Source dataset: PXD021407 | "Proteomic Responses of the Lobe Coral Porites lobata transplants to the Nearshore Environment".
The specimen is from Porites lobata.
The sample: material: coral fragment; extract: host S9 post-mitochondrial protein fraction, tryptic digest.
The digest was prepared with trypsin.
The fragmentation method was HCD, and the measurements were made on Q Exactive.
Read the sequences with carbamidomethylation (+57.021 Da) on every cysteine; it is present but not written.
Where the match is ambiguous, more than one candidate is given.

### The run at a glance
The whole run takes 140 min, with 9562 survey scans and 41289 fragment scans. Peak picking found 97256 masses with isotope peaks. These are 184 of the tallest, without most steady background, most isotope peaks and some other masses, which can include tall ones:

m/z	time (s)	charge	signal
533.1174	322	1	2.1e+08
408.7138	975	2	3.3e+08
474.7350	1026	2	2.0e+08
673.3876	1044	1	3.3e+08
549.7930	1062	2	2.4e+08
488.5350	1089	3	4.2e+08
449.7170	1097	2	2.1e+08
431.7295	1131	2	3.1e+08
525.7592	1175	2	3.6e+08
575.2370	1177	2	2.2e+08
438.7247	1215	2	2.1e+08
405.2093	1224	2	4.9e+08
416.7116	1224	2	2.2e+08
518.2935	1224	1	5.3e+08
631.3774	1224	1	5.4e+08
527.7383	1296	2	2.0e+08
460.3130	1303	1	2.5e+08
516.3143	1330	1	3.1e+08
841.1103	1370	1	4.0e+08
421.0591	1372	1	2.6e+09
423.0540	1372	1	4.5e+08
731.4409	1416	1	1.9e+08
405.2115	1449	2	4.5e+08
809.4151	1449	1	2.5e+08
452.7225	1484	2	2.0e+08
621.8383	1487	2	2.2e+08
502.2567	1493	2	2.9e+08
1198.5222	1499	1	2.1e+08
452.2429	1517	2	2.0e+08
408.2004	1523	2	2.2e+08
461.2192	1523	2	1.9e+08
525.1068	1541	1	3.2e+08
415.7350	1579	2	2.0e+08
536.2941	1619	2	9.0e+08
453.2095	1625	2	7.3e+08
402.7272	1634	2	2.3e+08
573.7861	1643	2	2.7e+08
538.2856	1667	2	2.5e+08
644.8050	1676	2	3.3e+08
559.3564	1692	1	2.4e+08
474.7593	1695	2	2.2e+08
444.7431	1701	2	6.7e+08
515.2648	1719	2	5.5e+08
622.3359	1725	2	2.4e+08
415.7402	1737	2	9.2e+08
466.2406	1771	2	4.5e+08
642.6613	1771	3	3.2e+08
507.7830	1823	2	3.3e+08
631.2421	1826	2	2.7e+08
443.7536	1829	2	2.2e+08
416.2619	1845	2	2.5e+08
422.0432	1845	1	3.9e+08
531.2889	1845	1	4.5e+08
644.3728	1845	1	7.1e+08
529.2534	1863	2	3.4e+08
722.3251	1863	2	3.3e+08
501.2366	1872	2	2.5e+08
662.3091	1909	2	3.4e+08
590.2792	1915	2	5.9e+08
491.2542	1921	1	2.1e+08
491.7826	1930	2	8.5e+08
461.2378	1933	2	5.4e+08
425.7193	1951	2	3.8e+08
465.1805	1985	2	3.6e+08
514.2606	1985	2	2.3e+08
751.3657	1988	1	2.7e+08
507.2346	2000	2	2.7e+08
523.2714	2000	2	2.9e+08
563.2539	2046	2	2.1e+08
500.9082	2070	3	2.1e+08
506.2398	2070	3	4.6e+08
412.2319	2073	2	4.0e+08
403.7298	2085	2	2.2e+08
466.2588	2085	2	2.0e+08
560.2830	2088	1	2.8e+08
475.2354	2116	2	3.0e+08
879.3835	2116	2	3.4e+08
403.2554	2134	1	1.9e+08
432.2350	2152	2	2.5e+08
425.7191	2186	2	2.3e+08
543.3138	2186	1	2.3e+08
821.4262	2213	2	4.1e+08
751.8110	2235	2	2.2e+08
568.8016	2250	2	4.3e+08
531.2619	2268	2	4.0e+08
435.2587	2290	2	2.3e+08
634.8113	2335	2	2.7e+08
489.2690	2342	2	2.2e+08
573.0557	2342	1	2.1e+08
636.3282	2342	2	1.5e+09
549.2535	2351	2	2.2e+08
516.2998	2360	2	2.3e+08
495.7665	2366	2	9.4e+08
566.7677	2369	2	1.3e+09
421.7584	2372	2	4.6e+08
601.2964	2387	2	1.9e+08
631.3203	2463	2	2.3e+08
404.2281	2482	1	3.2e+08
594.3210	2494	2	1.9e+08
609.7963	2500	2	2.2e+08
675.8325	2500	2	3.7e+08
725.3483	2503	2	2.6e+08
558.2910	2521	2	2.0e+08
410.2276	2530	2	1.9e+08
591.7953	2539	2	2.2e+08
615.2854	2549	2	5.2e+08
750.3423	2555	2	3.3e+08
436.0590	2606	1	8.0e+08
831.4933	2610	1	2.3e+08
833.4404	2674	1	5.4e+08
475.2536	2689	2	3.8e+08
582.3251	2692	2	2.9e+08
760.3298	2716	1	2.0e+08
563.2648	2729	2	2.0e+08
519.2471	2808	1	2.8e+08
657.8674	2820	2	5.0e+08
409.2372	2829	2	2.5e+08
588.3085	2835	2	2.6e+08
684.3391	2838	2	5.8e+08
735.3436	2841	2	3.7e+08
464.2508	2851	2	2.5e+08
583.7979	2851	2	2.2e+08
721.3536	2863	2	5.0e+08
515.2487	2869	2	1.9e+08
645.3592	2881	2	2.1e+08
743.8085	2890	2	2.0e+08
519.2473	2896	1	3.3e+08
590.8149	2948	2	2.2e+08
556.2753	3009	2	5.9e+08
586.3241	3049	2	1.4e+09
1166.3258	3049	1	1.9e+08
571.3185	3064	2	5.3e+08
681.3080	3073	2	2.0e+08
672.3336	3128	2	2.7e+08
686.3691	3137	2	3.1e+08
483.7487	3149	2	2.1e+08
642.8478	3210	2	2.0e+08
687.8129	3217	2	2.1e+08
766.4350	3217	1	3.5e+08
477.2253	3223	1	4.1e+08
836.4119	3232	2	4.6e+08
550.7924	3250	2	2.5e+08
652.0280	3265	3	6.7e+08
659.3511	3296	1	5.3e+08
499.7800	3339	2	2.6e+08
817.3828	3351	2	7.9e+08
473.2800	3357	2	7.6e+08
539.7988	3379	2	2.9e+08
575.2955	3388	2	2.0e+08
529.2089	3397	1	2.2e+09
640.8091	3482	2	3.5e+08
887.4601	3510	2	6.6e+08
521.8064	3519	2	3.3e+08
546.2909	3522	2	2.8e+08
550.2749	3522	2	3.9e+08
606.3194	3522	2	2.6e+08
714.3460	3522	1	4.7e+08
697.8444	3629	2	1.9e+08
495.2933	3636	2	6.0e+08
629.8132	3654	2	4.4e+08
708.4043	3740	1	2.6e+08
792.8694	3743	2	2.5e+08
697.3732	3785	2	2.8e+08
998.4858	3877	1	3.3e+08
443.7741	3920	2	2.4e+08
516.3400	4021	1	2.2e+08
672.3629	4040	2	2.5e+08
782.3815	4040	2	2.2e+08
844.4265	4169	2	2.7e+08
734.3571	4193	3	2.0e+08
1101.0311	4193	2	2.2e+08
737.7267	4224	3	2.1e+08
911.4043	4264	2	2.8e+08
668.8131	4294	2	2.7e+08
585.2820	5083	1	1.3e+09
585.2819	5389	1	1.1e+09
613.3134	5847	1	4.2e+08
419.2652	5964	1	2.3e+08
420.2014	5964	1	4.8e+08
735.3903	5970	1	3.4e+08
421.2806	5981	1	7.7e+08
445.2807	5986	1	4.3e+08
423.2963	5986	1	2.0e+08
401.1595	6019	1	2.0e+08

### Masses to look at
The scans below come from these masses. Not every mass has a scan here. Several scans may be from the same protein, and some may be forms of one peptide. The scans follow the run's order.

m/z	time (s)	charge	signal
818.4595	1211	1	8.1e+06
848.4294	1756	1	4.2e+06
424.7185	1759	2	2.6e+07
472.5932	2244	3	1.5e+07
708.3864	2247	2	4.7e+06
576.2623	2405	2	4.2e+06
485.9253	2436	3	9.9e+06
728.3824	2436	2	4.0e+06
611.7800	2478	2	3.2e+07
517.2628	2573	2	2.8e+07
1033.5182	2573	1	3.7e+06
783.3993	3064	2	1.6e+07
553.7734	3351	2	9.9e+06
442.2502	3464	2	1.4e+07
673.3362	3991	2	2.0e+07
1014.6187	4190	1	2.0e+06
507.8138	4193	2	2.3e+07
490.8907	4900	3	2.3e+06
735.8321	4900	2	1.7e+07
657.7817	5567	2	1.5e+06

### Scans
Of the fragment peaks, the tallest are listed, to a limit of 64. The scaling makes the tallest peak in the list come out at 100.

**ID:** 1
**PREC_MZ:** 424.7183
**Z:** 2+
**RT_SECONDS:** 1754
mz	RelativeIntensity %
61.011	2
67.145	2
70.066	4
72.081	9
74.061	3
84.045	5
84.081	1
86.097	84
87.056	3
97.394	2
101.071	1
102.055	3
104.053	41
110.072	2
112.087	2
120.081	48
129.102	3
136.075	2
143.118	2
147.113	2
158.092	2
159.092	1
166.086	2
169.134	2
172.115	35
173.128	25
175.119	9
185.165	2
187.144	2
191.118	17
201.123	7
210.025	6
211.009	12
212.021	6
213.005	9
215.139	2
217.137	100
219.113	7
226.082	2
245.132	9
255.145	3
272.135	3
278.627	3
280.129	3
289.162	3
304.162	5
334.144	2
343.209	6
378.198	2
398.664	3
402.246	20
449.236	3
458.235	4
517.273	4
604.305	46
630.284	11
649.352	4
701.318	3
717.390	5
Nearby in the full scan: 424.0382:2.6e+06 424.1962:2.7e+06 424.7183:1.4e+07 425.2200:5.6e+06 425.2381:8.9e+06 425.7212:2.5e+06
Best hit: MISDINR
Probability correct: 99%
Alternative assignments: none in contention
From: Alpha-actinin (PLOB_00047588, A0ABN8PTB9)
Fragment assignments: 217.137 (a2), 86.097 (immonium L/I), 604.305 (y5), 104.053 (immonium M), 173.128 (internal IS-CO), 402.246 (y3), 175.119 (y1), 245.132 (b2), 201.123 (internal IS), 717.390 (y6), 517.273 (y4), 87.056 (immonium N), 272.135 (y2-NH3), 289.162 (y2), 112.087 (immonium R-NH3), 158.092 (y1-NH3)

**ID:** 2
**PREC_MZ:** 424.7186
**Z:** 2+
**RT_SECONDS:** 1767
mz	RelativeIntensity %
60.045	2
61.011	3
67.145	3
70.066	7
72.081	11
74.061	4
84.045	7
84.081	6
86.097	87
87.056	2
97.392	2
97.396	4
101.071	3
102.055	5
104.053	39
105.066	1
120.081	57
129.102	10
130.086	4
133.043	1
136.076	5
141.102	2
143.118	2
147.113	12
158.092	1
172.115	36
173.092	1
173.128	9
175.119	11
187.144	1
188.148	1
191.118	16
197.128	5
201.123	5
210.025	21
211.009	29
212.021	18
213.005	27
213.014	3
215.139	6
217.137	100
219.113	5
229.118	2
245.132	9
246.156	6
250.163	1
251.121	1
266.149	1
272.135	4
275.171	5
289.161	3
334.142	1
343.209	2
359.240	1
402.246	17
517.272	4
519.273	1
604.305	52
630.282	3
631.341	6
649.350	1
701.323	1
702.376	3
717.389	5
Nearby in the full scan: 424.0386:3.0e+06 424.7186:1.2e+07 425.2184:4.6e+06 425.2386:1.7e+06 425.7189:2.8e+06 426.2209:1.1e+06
Same precursor as scan 1 and at about the same time. Shared peaks include that scan's b2, y1, y2, y3, y4, y5 and y6.
Best hit: MISDINR
Probability correct: 99%
Alternative assignments: none in contention
From: Alpha-actinin (PLOB_00047588, A0ABN8PTB9)
Fragment assignments: 217.137 (a2), 86.097 (immonium L/I), 604.305 (y5), 104.053 (immonium M), 402.246 (y3), 175.119 (y1), 173.128 (internal IS-CO), 245.132 (b2), 717.389 (y6), 201.123 (internal IS), 517.272 (y4), 272.135 (y2-NH3), 289.161 (y2), 87.056 (immonium N), 60.045 (immonium S), 229.118 (internal DI), 158.092 (y1-NH3)

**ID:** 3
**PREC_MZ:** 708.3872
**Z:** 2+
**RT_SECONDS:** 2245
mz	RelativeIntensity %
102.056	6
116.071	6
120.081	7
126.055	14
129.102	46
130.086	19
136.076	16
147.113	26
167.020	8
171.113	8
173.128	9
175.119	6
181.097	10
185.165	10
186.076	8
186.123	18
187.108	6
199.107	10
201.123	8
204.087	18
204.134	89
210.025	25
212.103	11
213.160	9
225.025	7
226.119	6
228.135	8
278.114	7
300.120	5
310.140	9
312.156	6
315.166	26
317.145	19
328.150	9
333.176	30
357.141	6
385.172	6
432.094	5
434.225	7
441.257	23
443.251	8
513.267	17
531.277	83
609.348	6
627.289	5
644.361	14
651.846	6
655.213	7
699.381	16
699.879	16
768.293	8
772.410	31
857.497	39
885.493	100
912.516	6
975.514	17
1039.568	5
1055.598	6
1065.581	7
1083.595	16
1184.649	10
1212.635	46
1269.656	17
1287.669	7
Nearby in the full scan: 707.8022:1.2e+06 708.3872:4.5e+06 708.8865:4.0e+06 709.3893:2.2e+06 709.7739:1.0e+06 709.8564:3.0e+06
Best hit: LGNRPAYLPTEGK
Probability correct: 99%
Alternative assignments: none in contention
From: Alpha-actinin (PLOB_00047588, A0ABN8PTB9)
Fragment assignments: 885.493 (b8), 204.134 (y2), 531.277 (y5), 129.102 (y1-H2O), 1212.635 (b11), 857.497 (a8), 772.410 (b7), 333.176 (y3), 315.166 (y3-H2O), 147.113 (y1), 441.257 (b4), 130.086 (y1-NH3), 186.123 (y2-H2O), 975.514 (y9), 1269.656 (b12), 513.267 (y5-H2O), 699.381 (p-H2O^2+), 699.879 (p-NH3^2+), 136.076 (immonium Y), 1083.595 (b10), 644.361 (y6), 199.107 (internal PT), 181.097 (internal PT-H2O), 1184.649 (a11), 310.140 (internal PTE-H2O), 328.150 (internal PTE), 171.113 (b2), 443.251 (b8^2+), 1065.581 (b10-H2O), 434.225 (y4), 187.108 (y2-NH3), 102.056 (immonium E), 385.172 (internal PTEG), 1055.598 (a10), 609.348 (b6), 651.846 (y12^2+)

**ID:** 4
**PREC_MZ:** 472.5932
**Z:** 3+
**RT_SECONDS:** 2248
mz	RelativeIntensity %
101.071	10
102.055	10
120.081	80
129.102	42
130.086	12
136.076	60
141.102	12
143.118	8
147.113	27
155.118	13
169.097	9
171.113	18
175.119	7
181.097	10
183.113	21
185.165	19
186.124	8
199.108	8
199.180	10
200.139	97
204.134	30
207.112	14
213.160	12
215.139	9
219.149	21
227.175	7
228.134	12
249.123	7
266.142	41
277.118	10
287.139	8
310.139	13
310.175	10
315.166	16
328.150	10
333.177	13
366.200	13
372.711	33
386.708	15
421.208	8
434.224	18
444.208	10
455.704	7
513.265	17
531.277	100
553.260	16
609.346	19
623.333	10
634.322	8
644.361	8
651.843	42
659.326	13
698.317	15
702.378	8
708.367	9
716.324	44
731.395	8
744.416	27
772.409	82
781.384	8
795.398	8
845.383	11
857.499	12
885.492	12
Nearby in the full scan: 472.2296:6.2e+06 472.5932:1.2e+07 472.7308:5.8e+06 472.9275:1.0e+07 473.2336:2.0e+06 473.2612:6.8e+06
Same neutral mass as scan 3, in a different charge state and at about the same time. Recurring here: scan 3's b8, y1, y2, y3, y4, y5, y6 and y12^2+.
Best hit: LGNRPAYLPTEGK
Probability correct: 99%
Alternative assignments: none in contention
From: Alpha-actinin (PLOB_00047588, A0ABN8PTB9)
Fragment assignments: 531.277 (y5), 772.409 (b7), 136.076 (immonium Y), 129.102 (y1-H2O), 651.843 (y12^2+), 266.142 (y5^2+), 204.134 (y2), 147.113 (y1), 744.416 (a7), 609.346 (b6), 171.113 (b2), 434.224 (y4), 513.265 (y5-H2O), 315.166 (y3-H2O), 386.708 (b7^2+), 333.177 (y3), 310.139 (internal PTE-H2O), 130.086 (y1-NH3), 141.102 (internal PA-CO), 885.492 (b8), 857.499 (a8), 328.150 (internal PTE), 181.097 (internal PT-H2O), 102.055 (immonium E), 623.333 (y11^2+), 169.097 (internal PA), 186.124 (y2-H2O), 199.108 (internal PT), 143.118 (a2), 644.361 (y6)

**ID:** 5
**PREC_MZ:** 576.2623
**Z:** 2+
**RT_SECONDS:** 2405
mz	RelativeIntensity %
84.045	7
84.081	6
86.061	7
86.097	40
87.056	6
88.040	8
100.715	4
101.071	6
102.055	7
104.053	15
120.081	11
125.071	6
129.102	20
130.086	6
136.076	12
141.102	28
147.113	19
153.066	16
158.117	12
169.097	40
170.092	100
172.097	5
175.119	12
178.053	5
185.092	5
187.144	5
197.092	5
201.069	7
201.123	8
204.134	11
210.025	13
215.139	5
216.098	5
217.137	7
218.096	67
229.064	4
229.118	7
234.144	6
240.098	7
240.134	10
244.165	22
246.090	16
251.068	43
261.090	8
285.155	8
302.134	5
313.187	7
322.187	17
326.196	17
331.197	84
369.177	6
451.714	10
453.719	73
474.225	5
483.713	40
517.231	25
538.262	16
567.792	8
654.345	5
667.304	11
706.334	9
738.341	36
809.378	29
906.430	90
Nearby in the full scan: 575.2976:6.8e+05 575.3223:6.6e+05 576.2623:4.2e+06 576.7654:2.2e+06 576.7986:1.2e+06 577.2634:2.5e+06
Best hit: NMPAAESEFR
Probability correct: 99%
Alternative assignments: none in contention
From: Alpha-actinin (PLOB_00047588, A0ABN8PTB9)
Fragment assignments: 906.430 (y8), 453.719 (y8^2+), 218.096 (a2), 738.341 (y6), 809.378 (y7), 322.187 (y2), 246.090 (b2), 538.262 (y4), 104.053 (immonium M), 175.119 (y1), 667.304 (y5), 120.081 (immonium F), 240.134 (internal PAA), 84.045 (immonium E-H2O), 102.055 (immonium E), 87.056 (a1), 369.177 (internal PAAE), 229.064 (b2-NH3)

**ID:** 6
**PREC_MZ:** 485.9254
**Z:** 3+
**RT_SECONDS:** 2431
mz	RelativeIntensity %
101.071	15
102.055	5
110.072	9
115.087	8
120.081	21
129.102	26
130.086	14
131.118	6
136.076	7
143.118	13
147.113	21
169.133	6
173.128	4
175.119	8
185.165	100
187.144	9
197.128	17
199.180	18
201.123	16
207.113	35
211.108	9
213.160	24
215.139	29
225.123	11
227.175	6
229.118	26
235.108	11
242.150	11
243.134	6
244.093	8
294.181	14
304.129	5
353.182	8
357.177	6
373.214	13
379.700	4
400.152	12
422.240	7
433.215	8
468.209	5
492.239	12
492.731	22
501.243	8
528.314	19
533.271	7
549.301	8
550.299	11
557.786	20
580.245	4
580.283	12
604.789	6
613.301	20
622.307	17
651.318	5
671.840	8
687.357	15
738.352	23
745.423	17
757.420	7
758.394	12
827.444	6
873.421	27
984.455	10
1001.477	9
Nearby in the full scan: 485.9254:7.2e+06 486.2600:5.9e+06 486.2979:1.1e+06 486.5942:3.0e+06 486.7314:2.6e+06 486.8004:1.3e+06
Best hit: IVELQDAHQQFK
Probability correct: 99%
Alternative assignments: none in contention
From: Alpha-actinin (PLOB_00047588, A0ABN8PTB9)
Fragment assignments: 185.165 (a2), 215.139 (internal EL-CO), 873.421 (y7), 129.102 (y1-H2O), 229.118 (internal VE), 213.160 (b2), 492.731 (y8-NH3^2+), 120.081 (immonium F), 147.113 (y1), 557.786 (y9^2+), 613.301 (y10-H2O^2+), 622.307 (y10^2+), 201.123 (internal VE-CO), 101.071 (immonium Q), 687.357 (y5), 294.181 (y2), 130.086 (y1-NH3), 758.394 (y6), 492.239 (y8-H2O^2+), 225.123 (internal EL-H2O), 550.299 (y4), 242.150 (internal LQ), 984.455 (y8-NH3), 110.072 (immonium H), 1001.477 (y8), 211.108 (internal VE-H2O), 501.243 (y8^2+), 671.840 (y11^2+), 244.093 (internal QD), 533.271 (y4-NH3), 422.240 (y3), 243.134 (internal EL), 357.177 (internal LQD), 102.055 (immonium E), 379.700 (y6^2+)

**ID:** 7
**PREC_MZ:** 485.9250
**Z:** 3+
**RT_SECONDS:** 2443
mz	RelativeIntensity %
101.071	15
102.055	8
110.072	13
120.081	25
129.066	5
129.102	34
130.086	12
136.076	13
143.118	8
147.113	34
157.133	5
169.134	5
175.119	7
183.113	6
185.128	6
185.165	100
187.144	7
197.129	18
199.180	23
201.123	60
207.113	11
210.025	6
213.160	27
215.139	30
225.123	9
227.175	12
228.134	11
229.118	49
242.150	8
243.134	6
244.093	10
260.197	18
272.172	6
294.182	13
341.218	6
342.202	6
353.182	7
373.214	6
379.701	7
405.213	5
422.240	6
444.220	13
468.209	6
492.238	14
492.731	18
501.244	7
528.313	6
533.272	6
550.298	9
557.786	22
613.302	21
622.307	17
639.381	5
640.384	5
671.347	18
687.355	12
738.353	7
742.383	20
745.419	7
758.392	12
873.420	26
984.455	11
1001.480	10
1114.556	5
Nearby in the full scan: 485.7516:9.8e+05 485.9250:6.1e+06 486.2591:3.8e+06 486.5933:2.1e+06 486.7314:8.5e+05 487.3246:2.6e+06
Same precursor as scan 6 and at about the same time. The peaks in common include scan 6's y5, y6, y6^2+, y7, y8, y8^2+, y9^2+ and y10^2+.
Best hit: IVELQDAHQQFK
Probability correct: 99%
Alternative assignments: none in contention
From: Alpha-actinin (PLOB_00047588, A0ABN8PTB9)
Fragment assignments: 185.165 (a2), 201.123 (internal VE-CO), 229.118 (internal VE), 129.102 (y1-H2O), 147.113 (y1), 215.139 (internal EL-CO), 213.160 (b2), 873.420 (y7), 120.081 (immonium F), 557.786 (y9^2+), 613.302 (y10-H2O^2+), 492.731 (y8-NH3^2+), 622.307 (y10^2+), 101.071 (immonium Q), 492.238 (y8-H2O^2+), 294.182 (y2), 110.072 (immonium H), 687.355 (y5), 130.086 (y1-NH3), 758.392 (y6), 984.455 (y8-NH3), 244.093 (internal QD), 1001.480 (y8), 550.298 (y4), 225.123 (internal EL-H2O), 242.150 (internal LQ), 102.055 (immonium E), 501.244 (y8^2+), 379.701 (y6^2+), 422.240 (y3), 243.134 (internal EL), 533.272 (y4-NH3), 342.202 (b3), 405.213 (y3-NH3), 1114.556 (y9)

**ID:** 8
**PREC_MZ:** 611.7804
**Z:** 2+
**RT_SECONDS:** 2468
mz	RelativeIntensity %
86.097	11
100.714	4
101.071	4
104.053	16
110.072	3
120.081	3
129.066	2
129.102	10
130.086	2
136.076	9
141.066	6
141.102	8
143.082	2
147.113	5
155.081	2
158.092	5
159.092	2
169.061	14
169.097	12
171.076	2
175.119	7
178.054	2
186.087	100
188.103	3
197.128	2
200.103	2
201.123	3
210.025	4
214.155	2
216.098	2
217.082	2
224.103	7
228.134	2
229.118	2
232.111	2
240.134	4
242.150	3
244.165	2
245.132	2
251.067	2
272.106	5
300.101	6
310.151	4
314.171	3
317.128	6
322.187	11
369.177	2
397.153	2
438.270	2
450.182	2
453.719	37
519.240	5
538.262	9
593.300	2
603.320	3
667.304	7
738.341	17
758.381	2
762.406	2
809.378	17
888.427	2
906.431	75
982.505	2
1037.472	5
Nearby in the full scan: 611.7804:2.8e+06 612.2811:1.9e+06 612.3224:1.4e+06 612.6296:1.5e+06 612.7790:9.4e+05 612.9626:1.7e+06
Against scan 5, this peptide measures about 71.04 Da heavier. Recurring here: that scan's y1, y2, y4, y5, y6, y7, y8 and y8^2+. Shifted by that mass: scan 5's b2 to 317.128 (b3 here).
Best hit: ANMPAAESEFR
Probability correct: 99%
Alternative assignments: none in contention
From: Alpha-actinin (PLOB_00047588, A0ABN8PTB9)
Fragment assignments: 186.087 (b2), 906.431 (y8), 453.719 (y8^2+), 809.378 (y7), 738.341 (y6), 104.053 (immonium M), 169.061 (b2-NH3), 169.097 (internal PA), 322.187 (y2), 538.262 (y4), 141.102 (internal PA-CO), 667.304 (y5), 175.119 (y1), 317.128 (b3), 300.101 (b3-NH3), 158.092 (a2), 519.240 (y9^2+), 1037.472 (y9), 240.134 (internal PAA), 120.081 (immonium F), 369.177 (internal PAAE), 143.082 (internal AA), 888.427 (y8-H2O), 397.153 (b4-NH3), 217.082 (internal ES)

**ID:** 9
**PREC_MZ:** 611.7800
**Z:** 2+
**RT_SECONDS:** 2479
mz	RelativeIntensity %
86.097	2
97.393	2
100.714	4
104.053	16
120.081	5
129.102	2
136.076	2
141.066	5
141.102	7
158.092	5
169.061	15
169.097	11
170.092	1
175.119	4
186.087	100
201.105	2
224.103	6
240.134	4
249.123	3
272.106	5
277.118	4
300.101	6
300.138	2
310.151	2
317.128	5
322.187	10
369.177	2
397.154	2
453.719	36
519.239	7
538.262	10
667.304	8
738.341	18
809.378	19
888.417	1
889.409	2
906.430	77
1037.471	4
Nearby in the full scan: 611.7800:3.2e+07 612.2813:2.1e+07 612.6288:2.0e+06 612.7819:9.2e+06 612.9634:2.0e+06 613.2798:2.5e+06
The same precursor as scan 8 and at about the same time. Recurring here: that scan's y4, y5, y6, y7, y8, y8^2+, y9 and y9^2+.
Best hit: ANMPAAESEFR
Probability correct: 99%
Alternative assignments: none in contention
From: Alpha-actinin (PLOB_00047588, A0ABN8PTB9)
Fragment assignments: 186.087 (b2), 906.430 (y8), 453.719 (y8^2+), 809.378 (y7), 738.341 (y6), 104.053 (immonium M), 169.061 (b2-NH3), 169.097 (internal PA), 322.187 (y2), 538.262 (y4), 667.304 (y5), 141.102 (internal PA-CO), 519.239 (y9^2+), 300.101 (b3-NH3), 317.128 (b3), 120.081 (immonium F), 158.092 (a2), 277.118 (internal EF), 240.134 (internal PAA), 1037.471 (y9), 175.119 (y1), 249.123 (internal EF-CO), 369.177 (internal PAAE), 300.138 (internal MPA), 397.154 (b4-NH3), 889.409 (y8-NH3), 888.417 (y8-H2O)

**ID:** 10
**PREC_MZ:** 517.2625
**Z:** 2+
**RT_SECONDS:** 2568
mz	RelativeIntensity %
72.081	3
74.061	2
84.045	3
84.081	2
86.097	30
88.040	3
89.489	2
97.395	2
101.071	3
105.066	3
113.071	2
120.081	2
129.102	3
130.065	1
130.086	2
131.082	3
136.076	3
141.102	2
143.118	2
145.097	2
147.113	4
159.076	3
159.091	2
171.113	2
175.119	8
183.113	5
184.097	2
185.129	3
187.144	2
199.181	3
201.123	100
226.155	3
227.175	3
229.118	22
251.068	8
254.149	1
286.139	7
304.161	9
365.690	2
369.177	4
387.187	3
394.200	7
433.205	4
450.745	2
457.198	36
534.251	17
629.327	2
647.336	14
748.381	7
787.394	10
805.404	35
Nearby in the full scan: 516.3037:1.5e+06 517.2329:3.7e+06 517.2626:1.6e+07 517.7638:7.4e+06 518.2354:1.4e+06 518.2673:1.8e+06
Best hit: DLGTLTEER
Probability correct: 99%
Alternative assignments: none in contention
From: Alpha-actinin (PLOB_00047588, A0ABN8PTB9)
Fragment assignments: 201.123 (a2), 805.404 (y7), 86.097 (immonium L/I), 229.118 (b2), 534.251 (y4), 647.336 (y5), 787.394 (y7-H2O), 304.161 (y2), 175.119 (y1), 394.200 (y7-H2O^2+), 286.139 (b3), 748.381 (y6), 433.205 (y3), 369.177 (b4-H2O), 387.187 (b4), 88.040 (a1), 131.082 (internal GT-CO), 84.045 (immonium E-H2O), 159.076 (internal GT), 143.118 (internal LG-CO), 450.745 (y8-H2O^2+), 171.113 (internal LG), 74.061 (immonium T), 365.690 (y6-H2O^2+), 629.327 (y5-H2O)

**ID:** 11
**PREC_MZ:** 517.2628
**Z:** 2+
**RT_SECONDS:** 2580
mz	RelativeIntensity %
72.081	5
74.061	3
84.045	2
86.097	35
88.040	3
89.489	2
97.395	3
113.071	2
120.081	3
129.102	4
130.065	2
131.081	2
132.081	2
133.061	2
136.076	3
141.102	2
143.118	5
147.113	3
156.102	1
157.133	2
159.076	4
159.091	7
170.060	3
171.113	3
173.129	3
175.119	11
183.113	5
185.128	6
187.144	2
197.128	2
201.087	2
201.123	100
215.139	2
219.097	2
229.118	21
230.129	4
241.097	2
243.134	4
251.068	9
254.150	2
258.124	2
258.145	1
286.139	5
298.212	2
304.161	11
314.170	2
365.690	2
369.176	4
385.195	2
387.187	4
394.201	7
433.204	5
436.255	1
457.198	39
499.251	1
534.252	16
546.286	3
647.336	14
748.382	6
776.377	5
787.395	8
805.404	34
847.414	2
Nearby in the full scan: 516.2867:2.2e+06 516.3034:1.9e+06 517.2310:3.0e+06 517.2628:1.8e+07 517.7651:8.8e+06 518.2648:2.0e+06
Same precursor as scan 10 and at about the same time. Recurring here: scan 10's b4, y1, y2, y3, y4, y5, y6 and y7.
Best hit: DLGTLTEER
Probability correct: 99%
Alternative assignments: none in contention
From: Alpha-actinin (PLOB_00047588, A0ABN8PTB9)
Fragment assignments: 201.123 (a2), 86.097 (immonium L/I), 805.404 (y7), 229.118 (b2), 534.252 (y4), 647.336 (y5), 304.161 (y2), 175.119 (y1), 787.395 (y7-H2O), 394.201 (y7-H2O^2+), 748.382 (y6), 143.118 (internal LG-CO), 433.204 (y3), 286.139 (b3), 369.176 (b4-H2O), 387.187 (b4), 159.076 (internal GT), 88.040 (a1), 74.061 (immonium T), 171.113 (internal LG), 187.144 (internal TL-CO), 215.139 (internal TL), 84.045 (immonium E-H2O), 365.690 (y6-H2O^2+), 131.081 (internal GT-CO), 197.128 (internal TL-H2O), 258.145 (a3)

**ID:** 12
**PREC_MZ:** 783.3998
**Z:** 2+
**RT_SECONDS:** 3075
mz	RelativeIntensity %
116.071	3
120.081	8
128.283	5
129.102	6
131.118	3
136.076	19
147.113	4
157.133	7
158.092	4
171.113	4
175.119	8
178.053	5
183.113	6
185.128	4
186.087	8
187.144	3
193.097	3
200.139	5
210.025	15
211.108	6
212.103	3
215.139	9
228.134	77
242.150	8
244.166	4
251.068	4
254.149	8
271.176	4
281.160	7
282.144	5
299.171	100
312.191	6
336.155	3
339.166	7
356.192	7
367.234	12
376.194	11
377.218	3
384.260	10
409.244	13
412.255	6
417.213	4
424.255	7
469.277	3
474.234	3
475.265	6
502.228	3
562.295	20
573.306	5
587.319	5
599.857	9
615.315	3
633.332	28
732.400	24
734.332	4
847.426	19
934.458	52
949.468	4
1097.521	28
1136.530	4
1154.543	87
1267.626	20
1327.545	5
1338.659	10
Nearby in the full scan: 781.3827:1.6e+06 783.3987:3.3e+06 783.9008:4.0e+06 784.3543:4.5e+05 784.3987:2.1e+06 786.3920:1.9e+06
Best hit: LNALGYSDVASVNSR
Probability correct: 99%
Alternative assignments: none in contention
From: Alpha-actinin (PLOB_00047588, A0ABN8PTB9)
Fragment assignments: 299.171 (b3), 1154.543 (y11), 228.134 (b2), 934.458 (y9), 1097.521 (y10), 633.332 (y6), 732.400 (y7), 1267.626 (y12), 562.295 (y5), 136.076 (immonium Y), 847.426 (y8), 376.194 (y3), 1338.659 (y13), 384.260 (a4), 175.119 (y1), 242.150 (internal ALG), 186.087 (internal NA), 157.133 (internal AL-CO), 356.192 (internal NALG), 281.160 (b3-H2O), 211.108 (b2-NH3), 412.255 (b4), 475.265 (y4), 200.139 (a2), 282.144 (b3-NH3), 185.128 (internal AL), 158.092 (y1-NH3), 171.113 (internal LG), 271.176 (a3), 1136.530 (y11-H2O), 469.277 (b5), 615.315 (b6-NH3)

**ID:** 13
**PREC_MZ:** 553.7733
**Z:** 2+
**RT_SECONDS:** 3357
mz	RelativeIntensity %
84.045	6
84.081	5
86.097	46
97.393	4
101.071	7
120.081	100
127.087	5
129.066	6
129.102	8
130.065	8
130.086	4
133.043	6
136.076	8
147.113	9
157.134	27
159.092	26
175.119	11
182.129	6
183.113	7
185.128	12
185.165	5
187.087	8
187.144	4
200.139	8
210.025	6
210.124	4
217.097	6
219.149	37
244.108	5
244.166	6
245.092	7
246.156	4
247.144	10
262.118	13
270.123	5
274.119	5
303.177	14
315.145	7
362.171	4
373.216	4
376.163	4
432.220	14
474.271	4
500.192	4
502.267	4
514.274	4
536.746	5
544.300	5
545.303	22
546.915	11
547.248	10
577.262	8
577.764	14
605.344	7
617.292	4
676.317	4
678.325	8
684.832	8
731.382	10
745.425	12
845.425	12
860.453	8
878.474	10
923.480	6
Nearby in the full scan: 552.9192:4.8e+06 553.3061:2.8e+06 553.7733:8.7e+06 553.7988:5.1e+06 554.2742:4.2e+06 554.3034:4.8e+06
Best hit: FNNWLEGAR
Probability correct: 99%
Alternative assignments: none in contention
From: Alpha-actinin (PLOB_00047588, A0ABN8PTB9)
Fragment assignments: 120.081 (immonium F), 86.097 (immonium L/I), 159.092 (immonium W), 545.303 (y5), 303.177 (y3), 432.220 (y4), 262.118 (b2), 845.425 (y7), 175.119 (y1), 731.382 (y6), 101.071 (internal GA-CO), 245.092 (b2-NH3), 84.045 (immonium E-H2O), 129.066 (internal GA), 244.108 (b2-H2O), 246.156 (y2), 376.163 (b3)

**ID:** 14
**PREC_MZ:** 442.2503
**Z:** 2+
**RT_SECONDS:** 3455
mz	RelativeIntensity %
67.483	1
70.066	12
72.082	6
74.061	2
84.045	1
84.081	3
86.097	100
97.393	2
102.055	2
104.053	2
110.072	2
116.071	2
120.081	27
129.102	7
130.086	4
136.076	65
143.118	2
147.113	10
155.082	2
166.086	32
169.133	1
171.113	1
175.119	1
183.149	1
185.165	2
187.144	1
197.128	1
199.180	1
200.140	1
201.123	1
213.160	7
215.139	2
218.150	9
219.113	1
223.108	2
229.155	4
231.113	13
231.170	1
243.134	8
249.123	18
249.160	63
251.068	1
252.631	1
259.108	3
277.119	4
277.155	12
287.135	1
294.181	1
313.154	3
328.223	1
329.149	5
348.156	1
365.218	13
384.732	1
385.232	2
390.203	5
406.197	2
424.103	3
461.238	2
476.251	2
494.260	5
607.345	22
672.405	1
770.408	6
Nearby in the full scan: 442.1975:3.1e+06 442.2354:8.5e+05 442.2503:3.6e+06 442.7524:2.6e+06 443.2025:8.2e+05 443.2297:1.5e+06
Best hit: LYLEFAK
Probability correct: 99%
Alternative assignments: none in contention
From: Alpha-actinin (PLOB_00047588, A0ABN8PTB9)
Fragment assignments: 86.097 (immonium L/I), 136.076 (immonium Y), 249.160 (a2), 120.081 (immonium F), 607.345 (y5), 249.123 (internal EF-CO), 365.218 (y3), 277.155 (b2), 147.113 (y1), 218.150 (y2), 243.134 (internal LE), 129.102 (y1-H2O), 770.408 (y6), 494.260 (y4), 390.203 (internal LEF), 130.086 (y1-NH3), 277.119 (internal EF), 259.108 (internal EF-H2O), 84.081 (immonium K-NH3), 476.251 (y4-H2O), 215.139 (internal LE-CO), 461.238 (internal LEFA), 406.197 (internal YLE), 102.055 (immonium E), 200.140 (y2-H2O), 84.045 (immonium E-H2O), 201.123 (y2-NH3), 348.156 (internal EFA), 219.113 (internal FA)

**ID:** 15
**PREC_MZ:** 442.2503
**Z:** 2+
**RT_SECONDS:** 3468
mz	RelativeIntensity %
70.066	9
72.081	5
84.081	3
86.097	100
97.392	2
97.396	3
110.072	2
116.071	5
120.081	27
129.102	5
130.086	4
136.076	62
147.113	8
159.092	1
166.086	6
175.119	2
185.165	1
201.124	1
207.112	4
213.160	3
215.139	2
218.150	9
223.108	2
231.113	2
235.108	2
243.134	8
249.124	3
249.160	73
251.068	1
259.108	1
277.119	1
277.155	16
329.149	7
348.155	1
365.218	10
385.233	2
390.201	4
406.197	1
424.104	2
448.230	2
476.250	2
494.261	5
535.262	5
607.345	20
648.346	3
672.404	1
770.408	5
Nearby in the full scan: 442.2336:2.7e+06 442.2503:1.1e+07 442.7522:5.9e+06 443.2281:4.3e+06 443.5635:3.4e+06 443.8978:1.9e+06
Same precursor as scan 14 and at about the same time. The peaks in common include scan 14's b2, y1, y2, y3, y4, y5 and y6.
Best hit: LYLEFAK
Probability correct: 99%
Alternative assignments: none in contention
From: Alpha-actinin (PLOB_00047588, A0ABN8PTB9)
Fragment assignments: 86.097 (immonium L/I), 249.160 (a2), 136.076 (immonium Y), 120.081 (immonium F), 607.345 (y5), 277.155 (b2), 365.218 (y3), 218.150 (y2), 147.113 (y1), 243.134 (internal LE), 770.408 (y6), 494.261 (y4), 129.102 (y1-H2O), 130.086 (y1-NH3), 390.201 (internal LEF), 84.081 (immonium K-NH3), 249.124 (internal EF-CO), 476.250 (y4-H2O), 215.139 (internal LE-CO), 348.155 (internal EFA), 259.108 (internal EF-H2O), 201.124 (y2-NH3), 277.119 (internal EF), 406.197 (internal YLE)

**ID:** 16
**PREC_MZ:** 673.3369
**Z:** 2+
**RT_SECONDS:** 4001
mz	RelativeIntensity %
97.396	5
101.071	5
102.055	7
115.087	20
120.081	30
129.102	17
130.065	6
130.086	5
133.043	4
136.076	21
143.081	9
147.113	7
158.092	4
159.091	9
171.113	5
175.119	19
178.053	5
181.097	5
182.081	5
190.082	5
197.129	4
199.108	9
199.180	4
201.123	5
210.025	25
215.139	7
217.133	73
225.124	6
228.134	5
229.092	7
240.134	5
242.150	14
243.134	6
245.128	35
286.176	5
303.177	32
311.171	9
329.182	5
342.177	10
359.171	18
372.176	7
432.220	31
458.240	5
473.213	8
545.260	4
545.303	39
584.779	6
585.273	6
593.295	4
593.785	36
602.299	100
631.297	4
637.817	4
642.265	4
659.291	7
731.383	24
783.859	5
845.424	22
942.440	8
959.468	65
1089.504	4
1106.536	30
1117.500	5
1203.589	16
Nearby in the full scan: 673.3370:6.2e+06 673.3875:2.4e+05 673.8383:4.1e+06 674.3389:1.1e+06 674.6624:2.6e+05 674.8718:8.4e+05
Compared with scan 13, this peptide measures about 239.13 Da heavier. Recurring here: scan 13's y1, y3, y4, y5, y6 and y7.
Best hit: AAPFNNWLEGAR
Probability correct: 99%
Alternative assignments: none in contention
From: Alpha-actinin (PLOB_00047588, A0ABN8PTB9)
Fragment assignments: 602.299 (y10^2+), 217.133 (internal PF-CO), 959.468 (y8), 545.303 (y5), 593.785 (y10-NH3^2+), 245.128 (internal PF), 303.177 (y3), 432.220 (y4), 120.081 (immonium F), 1106.536 (y9), 731.383 (y6), 845.424 (y7), 115.087 (a2), 175.119 (y1), 359.171 (internal PFN), 1203.589 (y10), 143.081 (b2), 159.091 (immonium W), 942.440 (y8-NH3), 473.213 (internal PFNN), 102.055 (immonium E), 659.291 (internal PFNNW), 229.092 (internal NN), 215.139 (internal LE-CO), 225.124 (internal LE-H2O), 243.134 (internal LE), 240.134 (b3), 158.092 (y1-NH3), 545.260 (y9-NH3^2+), 1089.504 (y9-NH3), 637.817 (y11^2+), 593.295 (y10-H2O^2+)

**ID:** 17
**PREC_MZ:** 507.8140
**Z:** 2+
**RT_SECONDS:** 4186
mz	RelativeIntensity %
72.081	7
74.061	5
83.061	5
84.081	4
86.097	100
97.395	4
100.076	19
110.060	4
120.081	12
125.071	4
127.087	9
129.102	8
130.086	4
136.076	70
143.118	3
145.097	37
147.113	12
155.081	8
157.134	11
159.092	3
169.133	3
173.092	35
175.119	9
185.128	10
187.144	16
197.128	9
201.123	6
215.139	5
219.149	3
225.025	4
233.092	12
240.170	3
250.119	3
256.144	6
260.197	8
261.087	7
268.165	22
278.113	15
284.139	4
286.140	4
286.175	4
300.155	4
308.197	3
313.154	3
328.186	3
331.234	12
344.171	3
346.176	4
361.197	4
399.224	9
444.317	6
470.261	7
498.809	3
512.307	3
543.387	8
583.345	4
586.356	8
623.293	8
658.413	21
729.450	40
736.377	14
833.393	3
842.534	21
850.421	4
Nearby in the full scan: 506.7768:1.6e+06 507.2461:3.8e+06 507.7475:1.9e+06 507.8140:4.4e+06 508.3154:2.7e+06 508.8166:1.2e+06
Best hit: ATLADVLALK
Probability correct: 99%
Alternative assignments: none in contention
From: Alpha-actinin (PLOB_00047588, A0ABN8PTB9)
Fragment assignments: 86.097 (immonium L/I), 729.450 (y7), 145.097 (a2), 173.092 (b2), 268.165 (b3-H2O), 658.413 (y6), 842.534 (y8), 187.144 (internal TL-CO), 147.113 (y1), 331.234 (y3), 157.134 (internal LA-CO), 185.128 (internal LA), 197.128 (internal TL-H2O), 399.224 (internal LADV), 155.081 (b2-H2O), 543.387 (y5), 260.197 (y2), 129.102 (y1-H2O), 72.081 (immonium V), 444.317 (y4), 215.139 (internal TL), 74.061 (immonium T), 286.175 (b3), 130.086 (y1-NH3), 300.155 (internal LAD), 286.140 (internal ADV), 84.081 (immonium K-NH3), 498.809 (p-H2O^2+), 328.186 (internal DVL)

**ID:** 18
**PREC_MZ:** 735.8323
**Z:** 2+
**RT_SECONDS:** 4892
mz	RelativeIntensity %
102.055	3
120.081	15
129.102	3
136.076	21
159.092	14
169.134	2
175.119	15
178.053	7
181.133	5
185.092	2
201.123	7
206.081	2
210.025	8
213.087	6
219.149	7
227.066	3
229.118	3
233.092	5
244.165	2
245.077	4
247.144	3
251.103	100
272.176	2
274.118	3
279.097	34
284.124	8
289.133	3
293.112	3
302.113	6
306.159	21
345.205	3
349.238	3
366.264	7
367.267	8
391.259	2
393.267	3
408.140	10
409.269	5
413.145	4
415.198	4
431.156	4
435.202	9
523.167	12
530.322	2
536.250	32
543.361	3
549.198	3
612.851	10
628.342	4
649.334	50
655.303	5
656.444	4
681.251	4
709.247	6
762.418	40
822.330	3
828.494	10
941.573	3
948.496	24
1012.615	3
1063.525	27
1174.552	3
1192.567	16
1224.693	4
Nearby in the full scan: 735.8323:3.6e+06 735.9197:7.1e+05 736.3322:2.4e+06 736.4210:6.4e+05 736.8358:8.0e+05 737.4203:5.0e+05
Best hit: DYEDWLLTEMR
Probability correct: 99%
Alternative assignments: none in contention
From: Alpha-actinin (PLOB_00047588, A0ABN8PTB9)
Fragment assignments: 251.103 (a2), 649.334 (y5), 762.418 (y6), 279.097 (b2), 536.250 (y4), 1063.525 (y8), 948.496 (y7), 136.076 (immonium Y), 306.159 (y2), 1192.567 (y9), 175.119 (y1), 159.092 (immonium W), 523.167 (b4), 408.140 (b3), 435.202 (y3), 302.113 (internal DW), 709.247 (b5), 245.077 (internal ED), 681.251 (a5), 413.145 (internal EDW-H2O), 415.198 (internal DWL), 431.156 (internal EDW), 822.330 (b6), 1174.552 (y9-H2O), 102.055 (immonium E), 293.112 (internal YE), 274.118 (internal DW-CO), 289.133 (y2-NH3), 227.066 (internal ED-H2O)

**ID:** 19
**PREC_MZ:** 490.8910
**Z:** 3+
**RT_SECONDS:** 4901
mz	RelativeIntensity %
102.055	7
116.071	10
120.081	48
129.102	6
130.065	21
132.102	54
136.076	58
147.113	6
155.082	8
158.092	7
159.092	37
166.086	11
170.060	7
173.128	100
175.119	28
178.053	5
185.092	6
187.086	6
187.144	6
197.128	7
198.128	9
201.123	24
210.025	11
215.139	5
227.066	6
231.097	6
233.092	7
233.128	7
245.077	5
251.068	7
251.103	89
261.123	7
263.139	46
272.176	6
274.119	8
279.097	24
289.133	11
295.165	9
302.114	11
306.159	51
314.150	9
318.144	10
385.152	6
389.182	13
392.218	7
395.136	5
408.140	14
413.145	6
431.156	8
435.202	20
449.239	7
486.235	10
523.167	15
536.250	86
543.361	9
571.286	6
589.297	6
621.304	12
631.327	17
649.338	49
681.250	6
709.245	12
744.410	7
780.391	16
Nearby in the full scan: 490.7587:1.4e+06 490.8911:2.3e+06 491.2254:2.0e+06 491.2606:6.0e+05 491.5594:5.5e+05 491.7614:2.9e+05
The same neutral mass as scan 18, in a different charge state and at about the same time. The peaks in common include that scan's b3, b4, b5, y1, y2, y3, y4 and y5.
Best hit: DYEDWLLTEMR
Probability correct: 99%
Alternative assignments: none in contention
From: Alpha-actinin (PLOB_00047588, A0ABN8PTB9)
Fragment assignments: 251.103 (a2), 536.250 (y4), 136.076 (immonium Y), 306.159 (y2), 649.338 (y5), 159.092 (immonium W), 175.119 (y1), 279.097 (b2), 435.202 (y3), 631.327 (y5-H2O), 523.167 (b4), 408.140 (b3), 709.245 (b5), 302.114 (internal DW), 289.133 (y2-NH3), 274.119 (internal DW-CO), 431.156 (internal EDW), 158.092 (y1-NH3), 102.055 (immonium E), 744.410 (y6-H2O), 197.128 (internal LT-H2O), 413.145 (internal EDW-H2O), 231.097 (internal TE), 227.066 (internal ED-H2O), 681.250 (a5), 187.144 (internal LT-CO), 245.077 (internal ED), 215.139 (internal LT)

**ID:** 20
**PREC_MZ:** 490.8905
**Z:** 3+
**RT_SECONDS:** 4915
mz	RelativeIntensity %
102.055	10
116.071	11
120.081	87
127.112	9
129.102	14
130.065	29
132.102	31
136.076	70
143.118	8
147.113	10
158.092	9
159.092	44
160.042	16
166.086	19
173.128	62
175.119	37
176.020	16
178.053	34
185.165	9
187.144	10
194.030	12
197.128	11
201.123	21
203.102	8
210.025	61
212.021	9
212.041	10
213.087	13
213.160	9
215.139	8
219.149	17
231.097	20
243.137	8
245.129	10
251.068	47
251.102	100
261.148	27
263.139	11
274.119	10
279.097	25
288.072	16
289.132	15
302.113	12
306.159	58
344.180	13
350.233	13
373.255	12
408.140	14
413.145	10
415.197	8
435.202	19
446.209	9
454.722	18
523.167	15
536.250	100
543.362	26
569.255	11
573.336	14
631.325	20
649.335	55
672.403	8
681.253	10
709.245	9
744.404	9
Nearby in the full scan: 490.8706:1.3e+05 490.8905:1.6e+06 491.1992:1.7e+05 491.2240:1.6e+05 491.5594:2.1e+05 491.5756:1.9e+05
Same neutral mass as scan 18, in a different charge state and at about the same time. Recurring here: scan 18's b3, b4, b5, y1, y2, y3, y4 and y5.
Best hit: DYEDWLLTEMR
Probability correct: 99%
Alternative assignments: none in contention
From: Alpha-actinin (PLOB_00047588, A0ABN8PTB9)
Fragment assignments: 536.250 (y4), 251.102 (a2), 136.076 (immonium Y), 306.159 (y2), 649.335 (y5), 159.092 (immonium W), 175.119 (y1), 279.097 (b2), 631.325 (y5-H2O), 231.097 (internal TE), 435.202 (y3), 289.132 (y2-NH3), 523.167 (b4), 408.140 (b3), 213.087 (internal TE-H2O), 344.180 (internal LTE), 302.113 (internal DW), 197.128 (internal LT-H2O), 274.119 (internal DW-CO), 102.055 (immonium E), 681.253 (a5), 187.144 (internal LT-CO), 158.092 (y1-NH3), 744.404 (y6-H2O), 709.245 (b5), 215.139 (internal LT), 415.197 (internal DWL), 203.102 (internal TE-CO)

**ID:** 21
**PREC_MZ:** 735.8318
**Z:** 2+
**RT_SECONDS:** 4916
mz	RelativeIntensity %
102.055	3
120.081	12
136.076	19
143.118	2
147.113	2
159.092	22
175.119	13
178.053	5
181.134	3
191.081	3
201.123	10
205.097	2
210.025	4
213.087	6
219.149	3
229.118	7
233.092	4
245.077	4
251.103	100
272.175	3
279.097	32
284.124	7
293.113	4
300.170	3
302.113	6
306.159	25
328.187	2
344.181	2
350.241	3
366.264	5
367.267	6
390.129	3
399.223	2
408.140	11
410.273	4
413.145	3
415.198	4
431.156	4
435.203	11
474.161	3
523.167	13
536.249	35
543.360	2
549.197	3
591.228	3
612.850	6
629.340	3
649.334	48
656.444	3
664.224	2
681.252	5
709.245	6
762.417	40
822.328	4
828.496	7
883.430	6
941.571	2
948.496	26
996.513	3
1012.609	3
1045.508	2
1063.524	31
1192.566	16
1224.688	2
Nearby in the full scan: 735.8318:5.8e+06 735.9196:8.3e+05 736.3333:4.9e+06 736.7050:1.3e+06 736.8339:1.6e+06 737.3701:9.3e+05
The same neutral mass as scan 20, in a different charge state and at about the same time. The peaks in common include that scan's b3, b4, b5, y1, y2, y3, y4 and y5.
Best hit: DYEDWLLTEMR
Probability correct: 99%
Alternative assignments: none in contention
From: Alpha-actinin (PLOB_00047588, A0ABN8PTB9)
Fragment assignments: 251.103 (a2), 649.334 (y5), 762.417 (y6), 536.249 (y4), 279.097 (b2), 1063.524 (y8), 948.496 (y7), 306.159 (y2), 159.092 (immonium W), 136.076 (immonium Y), 1192.566 (y9), 175.119 (y1), 523.167 (b4), 435.203 (y3), 408.140 (b3), 302.113 (internal DW), 709.245 (b5), 681.252 (a5), 415.198 (internal DWL), 822.328 (b6), 431.156 (internal EDW), 293.113 (internal YE), 245.077 (internal ED), 300.170 (internal WL), 413.145 (internal EDW-H2O), 102.055 (immonium E), 272.175 (internal WL-CO), 390.129 (b3-H2O), 344.181 (internal LTE), 1045.508 (y8-H2O)

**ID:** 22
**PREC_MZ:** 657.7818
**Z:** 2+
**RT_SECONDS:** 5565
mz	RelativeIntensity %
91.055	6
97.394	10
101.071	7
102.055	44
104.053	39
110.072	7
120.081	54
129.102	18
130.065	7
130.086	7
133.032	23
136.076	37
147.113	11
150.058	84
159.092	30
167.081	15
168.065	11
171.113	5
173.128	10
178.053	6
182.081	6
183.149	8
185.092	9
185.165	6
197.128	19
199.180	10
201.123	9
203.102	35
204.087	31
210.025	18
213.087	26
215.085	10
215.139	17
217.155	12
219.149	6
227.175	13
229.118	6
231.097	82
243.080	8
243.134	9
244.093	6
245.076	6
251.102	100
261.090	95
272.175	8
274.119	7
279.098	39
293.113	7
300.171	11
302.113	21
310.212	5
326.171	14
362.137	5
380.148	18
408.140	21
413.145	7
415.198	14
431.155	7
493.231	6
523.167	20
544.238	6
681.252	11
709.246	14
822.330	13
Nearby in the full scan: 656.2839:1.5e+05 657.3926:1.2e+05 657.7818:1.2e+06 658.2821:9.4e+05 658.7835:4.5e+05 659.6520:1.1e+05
Relative to scan 21, this peptide measures about 156.10 Da lighter. Shared peaks include that scan's b2, b3, b4, b5 and b6. Moved by the same mass: that scan's y2 to 150.058 (y1 here), y4 to 380.148 (y3 here), y5 to 493.231 (y4 here).
Best hit: DYEDWLLTEM
Probability correct: 99%
Alternative assignments: none in contention
From: Alpha-actinin (PLOB_00047588, A0ABN8PTB9)
Fragment assignments: 251.102 (a2), 261.090 (b2-H2O), 150.058 (y1), 231.097 (internal TE), 102.055 (immonium E), 104.053 (immonium M), 279.098 (b2), 136.076 (immonium Y), 203.102 (internal TE-CO), 159.092 (immonium W), 213.087 (internal TE-H2O), 302.113 (internal DW), 408.140 (b3), 523.167 (b4), 197.128 (internal LT-H2O), 380.148 (y3), 215.139 (internal LT), 709.246 (b5), 415.198 (internal DWL), 227.175 (internal LL), 822.330 (b6), 300.171 (internal WL), 681.252 (a5), 199.180 (internal LL-CO), 272.175 (internal WL-CO), 413.145 (internal EDW-H2O), 274.119 (internal DW-CO), 431.155 (internal EDW), 293.113 (internal YE), 245.076 (internal ED), 544.238 (internal EDWL), 493.231 (y4), 362.137 (y3-H2O)

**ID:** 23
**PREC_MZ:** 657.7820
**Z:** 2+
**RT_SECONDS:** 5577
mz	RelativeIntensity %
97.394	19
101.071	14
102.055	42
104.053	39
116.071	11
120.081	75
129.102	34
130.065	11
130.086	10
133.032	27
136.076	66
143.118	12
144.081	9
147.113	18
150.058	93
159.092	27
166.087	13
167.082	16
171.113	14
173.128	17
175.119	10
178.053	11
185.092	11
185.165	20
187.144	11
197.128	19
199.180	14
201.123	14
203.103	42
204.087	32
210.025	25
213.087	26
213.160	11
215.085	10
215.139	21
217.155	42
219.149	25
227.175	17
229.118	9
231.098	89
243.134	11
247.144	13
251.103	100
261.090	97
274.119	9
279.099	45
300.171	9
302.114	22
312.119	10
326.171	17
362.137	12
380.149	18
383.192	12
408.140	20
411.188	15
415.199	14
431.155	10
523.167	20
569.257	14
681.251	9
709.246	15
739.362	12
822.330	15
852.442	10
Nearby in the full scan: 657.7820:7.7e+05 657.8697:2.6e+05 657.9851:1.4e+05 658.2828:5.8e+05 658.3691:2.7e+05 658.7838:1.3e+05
Same precursor as scan 22 and at about the same time. The peaks in common include scan 22's b2, b3, b4, b5, b6, y1 and y3.
Best hit: DYEDWLLTEM
Probability correct: 99%
Alternative assignments: none in contention
From: Alpha-actinin (PLOB_00047588, A0ABN8PTB9)
Fragment assignments: 251.103 (a2), 261.090 (b2-H2O), 150.058 (y1), 136.076 (immonium Y), 279.099 (b2), 102.055 (immonium E), 104.053 (immonium M), 159.092 (immonium W), 408.140 (b3), 523.167 (b4), 380.149 (y3), 822.330 (b6), 709.246 (b5), 415.199 (internal DWL), 362.137 (y3-H2O), 431.155 (internal EDW), 681.251 (a5)

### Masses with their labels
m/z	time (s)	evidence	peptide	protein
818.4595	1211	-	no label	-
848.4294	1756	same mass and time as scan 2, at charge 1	MISDINR	Alpha-actinin (A0ABN8PTB9)
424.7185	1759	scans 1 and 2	MISDINR	Alpha-actinin (A0ABN8PTB9)
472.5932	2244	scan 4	LGNRPAYLPTEGK	Alpha-actinin (A0ABN8PTB9)
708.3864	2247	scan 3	LGNRPAYLPTEGK	Alpha-actinin (A0ABN8PTB9)
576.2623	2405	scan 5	NMPAAESEFR	Alpha-actinin (A0ABN8PTB9)
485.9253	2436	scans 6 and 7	IVELQDAHQQFK	Alpha-actinin (A0ABN8PTB9)
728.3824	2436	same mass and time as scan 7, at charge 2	IVELQDAHQQFK	Alpha-actinin (A0ABN8PTB9)
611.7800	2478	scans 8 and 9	ANMPAAESEFR	Alpha-actinin (A0ABN8PTB9)
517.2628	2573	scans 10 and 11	DLGTLTEER	Alpha-actinin (A0ABN8PTB9)
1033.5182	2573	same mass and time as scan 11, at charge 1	DLGTLTEER	Alpha-actinin (A0ABN8PTB9)
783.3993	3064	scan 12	LNALGYSDVASVNSR	Alpha-actinin (A0ABN8PTB9)
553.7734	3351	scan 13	FNNWLEGAR	Alpha-actinin (A0ABN8PTB9)
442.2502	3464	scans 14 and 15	LYLEFAK	Alpha-actinin (A0ABN8PTB9)
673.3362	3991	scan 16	AAPFNNWLEGAR	Alpha-actinin (A0ABN8PTB9)
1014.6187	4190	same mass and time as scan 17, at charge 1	ATLADVLALK	Alpha-actinin (A0ABN8PTB9)
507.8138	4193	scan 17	ATLADVLALK	Alpha-actinin (A0ABN8PTB9)
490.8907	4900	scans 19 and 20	DYEDWLLTEMR	Alpha-actinin (A0ABN8PTB9)
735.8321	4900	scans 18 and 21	DYEDWLLTEMR	Alpha-actinin (A0ABN8PTB9)
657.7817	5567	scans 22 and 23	DYEDWLLTEM	Alpha-actinin (A0ABN8PTB9)

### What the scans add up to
- Scans 1, 2, 3, 4, 5, 6, 7, 8, 9, 10, 11, 12, 13, 14, 15, 16, 17, 18, 19, 20, 21, 22 and 23: 13 peptides of Alpha-actinin (PLOB_00047588, A0ABN8PTB9). These scans cover residues 344-363, 374-384, 422-431, 458-472, 482-490, 507-513, 515-526 and 541-563 of its 882 residues.